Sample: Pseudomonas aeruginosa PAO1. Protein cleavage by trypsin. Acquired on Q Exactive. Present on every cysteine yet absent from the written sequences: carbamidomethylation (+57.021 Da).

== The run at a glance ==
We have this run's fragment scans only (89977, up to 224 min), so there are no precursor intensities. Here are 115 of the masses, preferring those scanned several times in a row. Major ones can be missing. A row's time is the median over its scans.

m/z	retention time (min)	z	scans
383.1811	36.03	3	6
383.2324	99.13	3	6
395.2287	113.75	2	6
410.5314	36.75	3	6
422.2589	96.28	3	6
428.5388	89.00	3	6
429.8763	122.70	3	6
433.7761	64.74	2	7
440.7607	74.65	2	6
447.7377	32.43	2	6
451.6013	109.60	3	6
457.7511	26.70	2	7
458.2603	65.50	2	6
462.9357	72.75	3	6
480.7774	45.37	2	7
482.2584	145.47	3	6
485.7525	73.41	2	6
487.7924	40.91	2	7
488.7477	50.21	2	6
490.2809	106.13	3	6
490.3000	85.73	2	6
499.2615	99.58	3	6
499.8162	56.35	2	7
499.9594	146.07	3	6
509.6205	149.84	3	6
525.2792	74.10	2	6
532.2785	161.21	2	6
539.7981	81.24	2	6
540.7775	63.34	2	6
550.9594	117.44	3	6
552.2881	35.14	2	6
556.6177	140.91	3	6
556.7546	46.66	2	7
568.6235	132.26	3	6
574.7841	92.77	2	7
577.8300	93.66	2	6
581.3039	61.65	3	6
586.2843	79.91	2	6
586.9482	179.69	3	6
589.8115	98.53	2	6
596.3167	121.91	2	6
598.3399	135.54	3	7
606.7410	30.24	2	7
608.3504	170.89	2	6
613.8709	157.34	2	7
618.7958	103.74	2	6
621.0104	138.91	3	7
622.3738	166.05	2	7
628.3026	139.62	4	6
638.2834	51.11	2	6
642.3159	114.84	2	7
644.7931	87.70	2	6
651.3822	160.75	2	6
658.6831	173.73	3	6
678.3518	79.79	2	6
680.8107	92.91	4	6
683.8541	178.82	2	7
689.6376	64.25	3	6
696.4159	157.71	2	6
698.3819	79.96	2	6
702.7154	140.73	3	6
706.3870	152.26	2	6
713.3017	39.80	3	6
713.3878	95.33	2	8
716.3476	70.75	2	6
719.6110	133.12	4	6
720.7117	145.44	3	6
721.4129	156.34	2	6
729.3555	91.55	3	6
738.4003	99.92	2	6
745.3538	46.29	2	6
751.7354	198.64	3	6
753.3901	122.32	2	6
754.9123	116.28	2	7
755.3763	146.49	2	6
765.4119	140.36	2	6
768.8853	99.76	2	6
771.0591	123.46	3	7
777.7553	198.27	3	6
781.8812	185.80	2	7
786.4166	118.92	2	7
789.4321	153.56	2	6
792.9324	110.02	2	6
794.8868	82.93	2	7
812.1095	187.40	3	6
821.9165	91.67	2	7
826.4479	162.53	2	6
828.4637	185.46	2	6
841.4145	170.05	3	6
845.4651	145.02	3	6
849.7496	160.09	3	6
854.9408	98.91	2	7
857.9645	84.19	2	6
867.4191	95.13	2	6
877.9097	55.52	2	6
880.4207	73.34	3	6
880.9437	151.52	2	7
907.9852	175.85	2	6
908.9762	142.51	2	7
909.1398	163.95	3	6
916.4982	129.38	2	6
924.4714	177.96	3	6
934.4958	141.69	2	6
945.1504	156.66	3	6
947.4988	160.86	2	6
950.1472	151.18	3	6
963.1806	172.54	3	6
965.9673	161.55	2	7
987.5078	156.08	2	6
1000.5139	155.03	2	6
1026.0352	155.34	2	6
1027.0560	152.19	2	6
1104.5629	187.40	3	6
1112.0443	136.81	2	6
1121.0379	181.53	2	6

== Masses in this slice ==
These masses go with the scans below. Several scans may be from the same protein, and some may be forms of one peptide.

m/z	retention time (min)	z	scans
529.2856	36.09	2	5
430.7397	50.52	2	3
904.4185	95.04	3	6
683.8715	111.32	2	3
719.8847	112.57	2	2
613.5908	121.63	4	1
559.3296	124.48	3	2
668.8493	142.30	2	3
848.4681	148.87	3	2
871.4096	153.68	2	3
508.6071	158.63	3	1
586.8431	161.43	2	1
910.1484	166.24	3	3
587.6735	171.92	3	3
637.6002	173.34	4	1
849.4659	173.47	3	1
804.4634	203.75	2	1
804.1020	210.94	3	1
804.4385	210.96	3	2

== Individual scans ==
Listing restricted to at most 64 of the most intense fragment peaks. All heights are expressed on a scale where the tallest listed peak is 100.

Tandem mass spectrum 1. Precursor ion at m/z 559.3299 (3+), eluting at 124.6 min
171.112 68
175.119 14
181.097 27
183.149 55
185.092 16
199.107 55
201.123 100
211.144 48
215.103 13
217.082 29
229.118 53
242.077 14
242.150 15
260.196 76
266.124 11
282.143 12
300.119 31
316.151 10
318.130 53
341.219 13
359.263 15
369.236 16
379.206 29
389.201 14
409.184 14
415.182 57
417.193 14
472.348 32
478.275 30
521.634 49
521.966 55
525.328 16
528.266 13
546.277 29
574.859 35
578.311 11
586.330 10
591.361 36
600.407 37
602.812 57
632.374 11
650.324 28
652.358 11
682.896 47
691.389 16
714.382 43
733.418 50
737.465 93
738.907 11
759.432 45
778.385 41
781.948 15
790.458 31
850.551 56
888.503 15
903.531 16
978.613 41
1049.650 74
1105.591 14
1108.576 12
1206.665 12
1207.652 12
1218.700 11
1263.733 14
Best candidate: LPTTDVAQIHQLVIK (0.99)
Peak labels:
260.196,y2
359.263,y3
472.348,y4
600.407,y5
737.465,y6
369.236,y6 2+
850.551,y7
978.613,y8
1049.650,y9
525.328,y9 2+
574.859,y10 2+
1263.733,y11
632.374,y11 2+
682.896,y12 2+
733.418,y13 2+
781.948,y14 2+
521.634,y14 3+
211.144,b2
528.266,b5
602.812,b11 2+
183.149,a2
171.112,internal-VA
181.097,internal-PT-H2O
199.107,internal-PT
215.103,internal-DV
217.082,internal-TD
242.150,internal-QI
266.124,internal-HQ
300.119,internal-TTD-H2O
316.151,internal-TDV
318.130,internal-TTD
341.219,internal-QLV
379.206,internal-QIH
415.182,internal-PTTD
478.275,internal-HQLV
521.966,y14 3+ isotope

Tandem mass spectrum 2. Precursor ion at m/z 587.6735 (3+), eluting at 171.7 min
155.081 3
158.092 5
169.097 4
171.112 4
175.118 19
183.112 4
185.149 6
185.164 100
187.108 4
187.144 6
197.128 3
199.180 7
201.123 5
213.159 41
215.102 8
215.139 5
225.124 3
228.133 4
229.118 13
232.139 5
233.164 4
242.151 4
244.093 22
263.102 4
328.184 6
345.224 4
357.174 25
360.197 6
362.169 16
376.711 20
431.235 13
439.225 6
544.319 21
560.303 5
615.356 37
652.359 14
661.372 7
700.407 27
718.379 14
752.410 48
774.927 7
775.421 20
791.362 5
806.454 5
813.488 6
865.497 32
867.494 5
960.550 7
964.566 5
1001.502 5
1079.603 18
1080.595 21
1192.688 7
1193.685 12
Best candidate: VILDQLDVIHALAQGR (0.99)
Peak labels:
175.118,y1
232.139,y2
360.197,y3
431.235,y4
544.319,y5
615.356,y6
752.410,y7
376.711,y7 2+
865.497,y8
964.566,y9
1079.603,y10
1192.688,y11
718.379,y13 2+
774.927,y14 2+
213.159,b2
158.092,y1-NH3
652.359,y12-NH3 2+
185.164,a2
187.108,internal-DV-CO
201.123,internal-LD-CO
215.102,internal-DV
229.118,internal-LD
242.151,internal-QL
244.093,internal-DQ
328.184,internal-LDV
357.174,internal-LDQ

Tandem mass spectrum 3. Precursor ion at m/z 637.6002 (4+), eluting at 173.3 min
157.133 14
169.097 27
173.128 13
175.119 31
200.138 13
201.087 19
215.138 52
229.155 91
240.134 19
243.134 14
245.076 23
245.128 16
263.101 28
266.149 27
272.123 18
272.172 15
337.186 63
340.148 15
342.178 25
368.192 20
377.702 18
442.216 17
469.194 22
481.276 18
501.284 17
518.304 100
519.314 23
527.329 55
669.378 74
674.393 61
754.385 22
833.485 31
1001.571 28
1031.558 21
Best candidate: LAPAAGAIMAAEAAPPAAPATTLPFVR via the M+1 peak (0.60); alternatively another sequence or form (0.40)
Peak labels:
175.119,y1
518.304,y4
833.485,y7
1001.571,y9
501.284,y9 2+
669.378,y13 2+
481.276,b6
157.133,a2
240.134,internal-APA
266.149,internal-APP
272.123,internal-AAE
337.186,internal-AAPP
368.192,internal-PAAGA

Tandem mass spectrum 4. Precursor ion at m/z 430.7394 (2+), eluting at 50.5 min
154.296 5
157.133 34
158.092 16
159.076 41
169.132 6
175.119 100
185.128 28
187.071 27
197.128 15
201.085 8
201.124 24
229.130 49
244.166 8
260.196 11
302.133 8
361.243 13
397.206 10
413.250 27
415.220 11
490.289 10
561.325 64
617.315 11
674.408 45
Best candidate: GEIAETLK (0.99)
Peak labels:
260.196,y2
361.243,y3
490.289,y4
561.325,y5
674.408,y6
187.071,b2
159.076,a2
302.133,internal-AET
415.220,internal-IAET

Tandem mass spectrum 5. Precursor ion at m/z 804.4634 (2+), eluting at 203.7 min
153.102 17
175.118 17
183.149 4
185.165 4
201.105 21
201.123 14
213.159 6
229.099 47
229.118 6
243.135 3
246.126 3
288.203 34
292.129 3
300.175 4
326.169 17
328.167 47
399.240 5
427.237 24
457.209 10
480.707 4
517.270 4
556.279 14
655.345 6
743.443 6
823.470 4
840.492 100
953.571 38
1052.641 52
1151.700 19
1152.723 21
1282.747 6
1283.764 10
Best candidate: DLPMVVLPLLNDLR (0.99)
Peak labels:
175.118,y1
288.203,y2
517.270,y4
743.443,y6
840.492,y7
953.571,y8
1052.641,y9
1151.700,y10
1282.747,y11
229.118,b2
326.169,b3
457.209,b4
556.279,b5
655.345,b6
823.470,y7-NH3
201.123,a2
185.165,internal-VL-CO
201.105,internal-PM-CO
213.159,internal-VL
229.099,internal-PM
328.167,internal-PMV
427.237,internal-PMVV

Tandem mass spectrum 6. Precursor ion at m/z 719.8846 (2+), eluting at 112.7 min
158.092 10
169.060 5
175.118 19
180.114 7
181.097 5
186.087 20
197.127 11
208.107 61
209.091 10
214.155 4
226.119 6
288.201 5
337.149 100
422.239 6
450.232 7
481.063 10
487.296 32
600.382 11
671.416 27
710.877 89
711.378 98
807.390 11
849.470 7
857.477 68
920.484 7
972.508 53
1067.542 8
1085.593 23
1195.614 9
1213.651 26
Best candidate: QPQLDGEAIAQLR (0.99)
Peak labels:
175.118,y1
288.201,y2
487.296,y4
600.382,y5
671.416,y6
857.477,y8
972.508,y9
1085.593,y10
1213.651,y11
226.119,b2
158.092,y1-NH3
208.107,b2-H2O
209.091,b2-NH3
337.149,b3-NH3
450.232,b4-NH3
710.877,parent-H2O 2+
711.378,parent-NH3 2+

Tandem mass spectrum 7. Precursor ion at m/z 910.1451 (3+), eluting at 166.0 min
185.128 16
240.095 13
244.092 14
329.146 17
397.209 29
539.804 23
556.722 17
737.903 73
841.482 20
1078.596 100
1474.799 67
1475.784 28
Best candidate: LAEQLDQLSAGQPLADPHDLIQSIR (0.60); alternatively another sequence or form (0.40)
Peak labels:
1078.596,y9
539.804,y9 2+
1474.799,y13
737.903,y13 2+
185.128,b2
244.092,internal-DQ
329.146,internal-AEQ
397.209,internal-PLAD

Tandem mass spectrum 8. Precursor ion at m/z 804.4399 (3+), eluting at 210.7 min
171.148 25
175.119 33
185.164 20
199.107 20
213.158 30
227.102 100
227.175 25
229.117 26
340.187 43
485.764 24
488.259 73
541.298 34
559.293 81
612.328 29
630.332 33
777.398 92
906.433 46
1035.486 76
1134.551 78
Best candidate: VVDQVVALLPELVEEFAANAQR via the M+1 peak (0.90)
Peak labels:
175.119,y1
488.259,y4
559.293,y5
630.332,y6
777.398,y7
906.433,y8
1035.486,y9
1134.551,y10
541.298,b5
171.148,a2
185.164,internal-LV-CO
199.107,internal-PE-CO
213.158,internal-LV
227.102,internal-PE
227.175,internal-LL
229.117,internal-VE
340.187,internal-LPE

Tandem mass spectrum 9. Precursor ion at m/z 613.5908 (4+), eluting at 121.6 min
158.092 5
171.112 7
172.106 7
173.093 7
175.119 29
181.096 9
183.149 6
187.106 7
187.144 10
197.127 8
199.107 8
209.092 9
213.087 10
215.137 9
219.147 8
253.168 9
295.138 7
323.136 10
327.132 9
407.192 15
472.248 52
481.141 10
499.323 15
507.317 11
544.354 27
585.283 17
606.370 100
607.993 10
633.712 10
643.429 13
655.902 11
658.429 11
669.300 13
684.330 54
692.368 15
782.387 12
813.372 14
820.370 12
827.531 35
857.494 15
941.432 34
Best candidate: LRSDPDEQLSVPTSVSLKPLAAK (0.90)
Peak labels:
499.323,y5
827.531,y8
507.317,y10 2+
606.370,y12 2+
655.902,y13 2+
472.248,b4
684.330,b6
813.372,b7
407.192,b7 2+
941.432,b8
253.168,b2-NH3
171.112,internal-PT-CO
181.096,internal-PT-H2O
187.106,internal-SV
197.127,internal-VP
199.107,internal-PT
213.087,internal-DP

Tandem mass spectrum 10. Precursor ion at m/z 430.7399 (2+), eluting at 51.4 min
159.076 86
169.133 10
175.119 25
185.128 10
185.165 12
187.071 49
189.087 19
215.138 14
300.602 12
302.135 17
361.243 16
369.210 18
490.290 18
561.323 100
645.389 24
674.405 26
The same precursor as scan 4. The peaks in common include scan 4's b2, y3, y4, y5 and y6.
Best candidate: GEIAETLK (0.99)
Peak labels:
361.243,y3
490.290,y4
561.323,y5
674.405,y6
187.071,b2
159.076,a2
185.128,internal-IA
215.138,internal-TL
302.135,internal-AET

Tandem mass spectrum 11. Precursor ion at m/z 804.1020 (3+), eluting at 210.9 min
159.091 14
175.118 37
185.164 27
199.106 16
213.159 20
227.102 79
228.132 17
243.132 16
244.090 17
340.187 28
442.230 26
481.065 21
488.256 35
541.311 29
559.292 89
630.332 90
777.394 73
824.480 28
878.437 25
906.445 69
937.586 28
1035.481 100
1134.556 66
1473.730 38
Best candidate: VVDQVVALLPELVEEFAANAQR (0.99)
Peak labels:
175.118,y1
488.256,y4
559.292,y5
630.332,y6
777.394,y7
906.445,y8
1035.481,y9
1134.556,y10
1473.730,y13
442.230,b4
824.480,b8
185.164,internal-LV-CO
199.106,internal-PE-CO
213.159,internal-LV
227.102,internal-PE
228.132,internal-QV
243.132,internal-EL
244.090,internal-DQ
340.187,internal-LPE

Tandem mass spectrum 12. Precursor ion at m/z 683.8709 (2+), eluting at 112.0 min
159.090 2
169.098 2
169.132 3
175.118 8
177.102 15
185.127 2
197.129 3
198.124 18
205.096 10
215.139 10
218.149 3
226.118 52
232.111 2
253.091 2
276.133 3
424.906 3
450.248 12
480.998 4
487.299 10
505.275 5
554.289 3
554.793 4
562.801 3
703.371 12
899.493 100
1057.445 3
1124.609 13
Best candidate: ELPQPVTDALQR (0.90)
Peak labels:
175.118,y1
487.299,y4
703.371,y6
899.493,y8
450.248,y8 2+
1124.609,y10
562.801,y10 2+
505.275,y9-H2O 2+
554.289,y10-NH3 2+
215.139,a2
169.132,internal-PV-CO
185.127,internal-AL
197.129,internal-PV
198.124,internal-PQ-CO
226.118,internal-PQ
554.793,y10-NH3 2+ isotope

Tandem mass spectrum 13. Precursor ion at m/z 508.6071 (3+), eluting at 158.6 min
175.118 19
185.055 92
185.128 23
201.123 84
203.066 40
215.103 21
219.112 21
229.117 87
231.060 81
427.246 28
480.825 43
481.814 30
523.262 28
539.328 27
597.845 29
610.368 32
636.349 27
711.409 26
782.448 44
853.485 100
Best candidate: DDVDLLAATAHALAK (0.99)
Peak labels:
539.328,y5
610.368,y6
711.409,y7
782.448,y8
853.485,y9
427.246,y9 2+
597.845,y12 2+
231.060,b2
201.123,y2-NH3
203.066,a2
185.128,internal-LA
215.103,internal-DV
229.117,internal-DL

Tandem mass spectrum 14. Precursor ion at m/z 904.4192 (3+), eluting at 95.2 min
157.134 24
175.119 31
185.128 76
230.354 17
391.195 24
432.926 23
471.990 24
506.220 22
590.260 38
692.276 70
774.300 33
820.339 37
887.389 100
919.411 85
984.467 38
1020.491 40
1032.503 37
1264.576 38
Best candidate: LAEDDEAGERPEPAQALVQADDTDR (0.90)
Peak labels:
175.119,y1
391.195,y3
506.220,y4
692.276,y6
820.339,y7
919.411,y8
1032.503,y9
984.467,y18 2+
185.128,b2
157.134,a2

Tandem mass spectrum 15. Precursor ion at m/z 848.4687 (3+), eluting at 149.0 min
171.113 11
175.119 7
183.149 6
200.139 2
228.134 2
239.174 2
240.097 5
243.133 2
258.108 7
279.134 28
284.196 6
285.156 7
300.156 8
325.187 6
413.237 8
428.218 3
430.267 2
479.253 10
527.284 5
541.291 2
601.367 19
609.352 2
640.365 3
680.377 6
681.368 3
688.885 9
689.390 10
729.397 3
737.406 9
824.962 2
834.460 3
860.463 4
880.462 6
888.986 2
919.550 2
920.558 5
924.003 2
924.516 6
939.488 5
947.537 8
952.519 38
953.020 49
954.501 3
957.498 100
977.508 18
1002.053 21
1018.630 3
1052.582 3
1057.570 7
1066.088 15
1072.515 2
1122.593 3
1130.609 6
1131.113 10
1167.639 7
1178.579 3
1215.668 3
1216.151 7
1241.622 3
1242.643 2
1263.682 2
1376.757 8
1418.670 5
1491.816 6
Best candidate: IGLEQVGAQRPLNPIPGSDALLER (0.99)
Peak labels:
175.119,y1
601.367,y5
957.498,y9
479.253,y9 2+
1167.639,y11
1491.816,y14
924.003,y17 2+
952.519,y18 2+
1002.053,y19 2+
1066.088,y20 2+
1130.609,y21 2+
1215.668,y23 2+
171.113,b2
284.196,b3
413.237,b4
541.291,b5
640.365,b6
1052.582,b10
1376.757,b13
688.885,b13 2+
737.406,b14 2+
939.488,y9-H2O
527.284,y10-NH3 2+
1263.682,y12-H2O
1057.570,y20-NH3 2+
680.377,b13-NH3 2+
200.139,internal-QV-CO
228.134,internal-QV
240.097,internal-EQ-H2O
243.133,internal-LE
258.108,internal-EQ
285.156,internal-QVG
300.156,internal-GLE
325.187,internal-PLN
689.390,b13 2+ isotope
953.020,y18 2+ isotope
1131.113,y21 2+ isotope

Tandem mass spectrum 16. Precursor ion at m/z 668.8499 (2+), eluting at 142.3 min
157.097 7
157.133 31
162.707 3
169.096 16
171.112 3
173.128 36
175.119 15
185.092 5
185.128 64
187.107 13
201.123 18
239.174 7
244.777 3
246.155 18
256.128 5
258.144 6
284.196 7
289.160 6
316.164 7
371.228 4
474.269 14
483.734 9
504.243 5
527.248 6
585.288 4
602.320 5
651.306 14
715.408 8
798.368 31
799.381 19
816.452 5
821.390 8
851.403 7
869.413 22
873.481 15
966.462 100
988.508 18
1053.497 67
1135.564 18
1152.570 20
Best candidate: LAVSPAFFEEAR (0.99)
Peak labels:
175.119,y1
246.155,y2
504.243,y4
651.306,y5
798.368,y6
869.413,y7
966.462,y8
483.734,y8 2+
1053.497,y9
527.248,y9 2+
1152.570,y10
185.128,b2
284.196,b3
371.228,b4
851.403,y7-H2O
157.133,a2
157.097,internal-SP-CO
169.096,internal-PA
171.112,internal-AV
185.092,internal-SP
187.107,internal-VS
256.128,internal-SPA
258.144,internal-AVS
316.164,internal-PAF
Another precursor seems to contribute: SLFDGTLQGIER, 2+, precursor 668.35. Ions: b2 201.123, y4 474.269, y5 602.320, y6 715.408, y7 816.452, y8 873.481, y9 988.508, y10 1135.564

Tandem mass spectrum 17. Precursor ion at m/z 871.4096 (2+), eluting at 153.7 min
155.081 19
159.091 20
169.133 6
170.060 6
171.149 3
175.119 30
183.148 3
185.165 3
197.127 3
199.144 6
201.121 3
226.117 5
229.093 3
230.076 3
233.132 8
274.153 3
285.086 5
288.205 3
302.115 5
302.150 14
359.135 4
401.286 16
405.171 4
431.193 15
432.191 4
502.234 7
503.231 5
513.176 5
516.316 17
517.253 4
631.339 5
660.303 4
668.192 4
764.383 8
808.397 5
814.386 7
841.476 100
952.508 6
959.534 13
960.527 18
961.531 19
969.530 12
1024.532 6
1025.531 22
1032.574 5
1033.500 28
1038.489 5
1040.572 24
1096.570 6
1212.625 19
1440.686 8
Best candidate: WDGGNGDAQPLDDLLR (0.99)
Peak labels:
175.119,y1
288.205,y2
401.286,y3
516.316,y4
631.339,y5
841.476,y7
969.530,y8
1040.572,y9
1212.625,y11
1440.686,y14
302.115,b2
359.135,b3
952.508,y8-NH3
513.176,b5-NH3
226.117,internal-QP
229.093,internal-GGN
230.076,internal-DGG
159.091,imm. W

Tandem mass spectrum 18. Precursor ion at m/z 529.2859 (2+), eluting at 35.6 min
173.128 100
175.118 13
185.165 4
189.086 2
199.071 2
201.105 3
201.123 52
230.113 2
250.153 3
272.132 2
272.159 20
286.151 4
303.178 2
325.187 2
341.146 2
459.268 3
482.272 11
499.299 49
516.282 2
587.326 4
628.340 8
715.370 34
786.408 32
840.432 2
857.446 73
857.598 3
Best candidate: SIAASEPVQR (0.99)
Peak labels:
175.118,y1
303.178,y2
499.299,y4
628.340,y5
715.370,y6
786.408,y7
857.446,y8
201.123,b2
272.159,b3
286.151,y2-NH3
482.272,y4-NH3
325.187,b4-H2O
173.128,a2
230.113,internal-AAS

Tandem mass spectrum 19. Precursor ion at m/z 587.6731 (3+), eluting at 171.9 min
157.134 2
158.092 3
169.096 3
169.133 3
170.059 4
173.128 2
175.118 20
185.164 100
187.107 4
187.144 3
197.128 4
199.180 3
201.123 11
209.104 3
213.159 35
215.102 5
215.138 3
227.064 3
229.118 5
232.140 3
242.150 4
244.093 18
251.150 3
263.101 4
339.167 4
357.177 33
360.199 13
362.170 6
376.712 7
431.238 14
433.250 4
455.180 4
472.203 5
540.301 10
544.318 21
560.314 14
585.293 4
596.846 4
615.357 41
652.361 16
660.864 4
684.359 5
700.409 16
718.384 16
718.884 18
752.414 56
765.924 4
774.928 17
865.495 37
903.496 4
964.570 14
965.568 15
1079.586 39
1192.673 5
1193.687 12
Same precursor as scan 2 and at about the same time. Shared peaks include that scan's y7, y7 2+, y8, y9, y10, y11, y13 2+ and y14 2+.
Best candidate: VILDQLDVIHALAQGR (0.99)
Peak labels:
175.118,y1
232.140,y2
360.199,y3
431.238,y4
544.318,y5
615.357,y6
752.414,y7
376.712,y7 2+
865.495,y8
433.250,y8 2+
964.570,y9
1079.586,y10
540.301,y10 2+
1192.673,y11
596.846,y11 2+
660.864,y12 2+
718.384,y13 2+
774.928,y14 2+
213.159,b2
158.092,y1-NH3
652.361,y12-NH3 2+
765.924,y14-H2O 2+
185.164,a2
187.107,internal-DV-CO
201.123,internal-LD-CO
209.104,internal-HA
215.102,internal-DV
229.118,internal-LD
242.150,internal-QL
244.093,internal-DQ
251.150,internal-IH
357.177,internal-LDQ
472.203,internal-DQLD
718.884,y13 2+ isotope
965.568,y9 isotope

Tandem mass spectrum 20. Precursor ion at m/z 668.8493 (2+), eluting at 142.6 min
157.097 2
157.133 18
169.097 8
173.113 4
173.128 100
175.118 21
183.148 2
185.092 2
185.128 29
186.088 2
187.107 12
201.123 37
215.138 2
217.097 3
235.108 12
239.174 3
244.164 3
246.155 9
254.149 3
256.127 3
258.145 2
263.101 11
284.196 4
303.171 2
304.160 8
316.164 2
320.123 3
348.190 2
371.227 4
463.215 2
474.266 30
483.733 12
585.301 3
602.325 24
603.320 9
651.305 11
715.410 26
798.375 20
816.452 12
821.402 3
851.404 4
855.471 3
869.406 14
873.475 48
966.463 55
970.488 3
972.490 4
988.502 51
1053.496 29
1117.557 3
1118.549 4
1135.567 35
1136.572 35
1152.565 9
The same precursor as scan 16 and at about the same time. Recurring here: that scan's y2, y5, y6, y7, y8, y8 2+, y9 and y10.
Best candidate: LAVSPAFFEEAR (0.99)
Peak labels:
175.118,y1
246.155,y2
651.305,y5
798.375,y6
869.406,y7
966.463,y8
483.733,y8 2+
1053.496,y9
1152.565,y10
185.128,b2
284.196,b3
371.227,b4
851.404,y7-H2O
157.133,a2
256.127,internal-SPA
258.145,internal-AVS
316.164,internal-PAF
Another precursor seems to contribute: SLFDGTLQGIER, 2+, precursor 668.35. Ions: b2 201.123, y2 304.160, b3 348.190, b4 463.215, y4 474.266, y5 602.325, y6 715.410, y7 816.452, y8 873.475, y9 988.502, y10 1135.567

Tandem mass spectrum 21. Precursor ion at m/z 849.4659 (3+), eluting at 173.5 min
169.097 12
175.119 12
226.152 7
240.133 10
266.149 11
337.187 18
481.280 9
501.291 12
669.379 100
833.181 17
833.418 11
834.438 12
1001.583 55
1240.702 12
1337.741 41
Best candidate: LAPAAGAIMAAEAAPPAAPATTLPFVR (0.60); alternatively another sequence or form (0.40)
Peak labels:
175.119,y1
1001.583,y9
501.291,y9 2+
1240.702,y12
1337.741,y13
669.379,y13 2+
481.280,b6
169.097,internal-AP
240.133,internal-APA
266.149,internal-APP
337.187,internal-AAPP

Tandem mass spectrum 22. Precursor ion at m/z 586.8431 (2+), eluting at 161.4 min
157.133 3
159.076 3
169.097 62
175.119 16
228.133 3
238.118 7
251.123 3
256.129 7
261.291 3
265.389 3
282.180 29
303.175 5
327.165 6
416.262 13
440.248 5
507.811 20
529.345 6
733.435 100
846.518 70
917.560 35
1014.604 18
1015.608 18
Best candidate: ASPALFGLLQR (0.99)
Peak labels:
175.119,y1
303.175,y2
416.262,y3
529.345,y4
733.435,y6
846.518,y7
917.560,y8
1014.604,y9
507.811,y9 2+
159.076,b2
256.129,b3
327.165,b4
440.248,b5
238.118,b3-H2O
228.133,a3
169.097,internal-PA
282.180,internal-PAL
1015.608,y9 isotope

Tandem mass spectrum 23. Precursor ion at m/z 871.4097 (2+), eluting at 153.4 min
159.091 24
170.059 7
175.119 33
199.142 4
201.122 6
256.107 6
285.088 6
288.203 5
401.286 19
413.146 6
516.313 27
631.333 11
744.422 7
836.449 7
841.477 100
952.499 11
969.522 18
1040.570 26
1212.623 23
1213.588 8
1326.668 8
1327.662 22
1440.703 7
The same precursor as scan 17 and at about the same time. Shared peaks include that scan's y2, y3, y4, y5, y7, y9, y11 and y14.
Best candidate: WDGGNGDAQPLDDLLR (0.99)
Peak labels:
175.119,y1
288.203,y2
401.286,y3
516.313,y4
631.333,y5
744.422,y6
841.477,y7
1040.570,y9
1212.623,y11
1326.668,y12
1440.703,y14
952.499,y8-NH3
159.091,imm. W

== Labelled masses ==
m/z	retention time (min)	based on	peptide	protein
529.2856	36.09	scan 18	SIAASEPVQR	chpA
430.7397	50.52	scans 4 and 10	GEIAETLK	chpA
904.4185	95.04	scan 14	LAEDDEAGERPEPAQALVQADDTDR	chpA
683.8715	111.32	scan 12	ELPQPVTDALQR	chpA
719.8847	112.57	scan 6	QPQLDGEAIAQLR	chpA
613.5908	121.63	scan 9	LRSDPDEQLSVPTSVSLKPLAAK	chpA
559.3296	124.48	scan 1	LPTTDVAQIHQLVIK	chpA
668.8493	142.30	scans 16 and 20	LAVSPAFFEEAR	chpA
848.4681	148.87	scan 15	IGLEQVGAQRPLNPIPGSDALLER	chpA
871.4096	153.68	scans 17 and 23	WDGGNGDAQPLDDLLR	chpA
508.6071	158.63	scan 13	DDVDLLAATAHALAK	chpA
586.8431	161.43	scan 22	ASPALFGLLQR	chpA
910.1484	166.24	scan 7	LAEQLDQLSAGQPLADPHDLIQSIR (uncertain)	chpA, if the peptide is right
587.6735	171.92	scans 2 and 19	VILDQLDVIHALAQGR	chpA
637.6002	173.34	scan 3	LAPAAGAIMAAEAAPPAAPATTLPFVR via the M+1 peak (uncertain)	chpA, if the peptide is right
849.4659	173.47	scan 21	LAPAAGAIMAAEAAPPAAPATTLPFVR (uncertain)	chpA, if the peptide is right
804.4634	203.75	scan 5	DLPMVVLPLLNDLR	chpA
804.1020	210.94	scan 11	VVDQVVALLPELVEEFAANAQR	chpA
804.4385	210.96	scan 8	VVDQVVALLPELVEEFAANAQR via the M+1 peak	chpA

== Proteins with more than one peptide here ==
- Scans 1, 2, 4, 5, 6, 8, 9, 10, 11, 12, 13, 14, 15, 16, 17, 18, 19, 20, 22 and 23: 15 peptides of Chemotaxis protein CheA (chpA, Q9I696). These scans cover residues 15-22, 112-125, 147-159, 374-389, 428-442, 939-970, 973-987, 1069-1080, 1135-1158, 1259-1270, 1600-1610, 1641-1663, 1694-1709 and 1773-1797 of its 2472 residues. Scans 3, 7 and 21 may belong here too.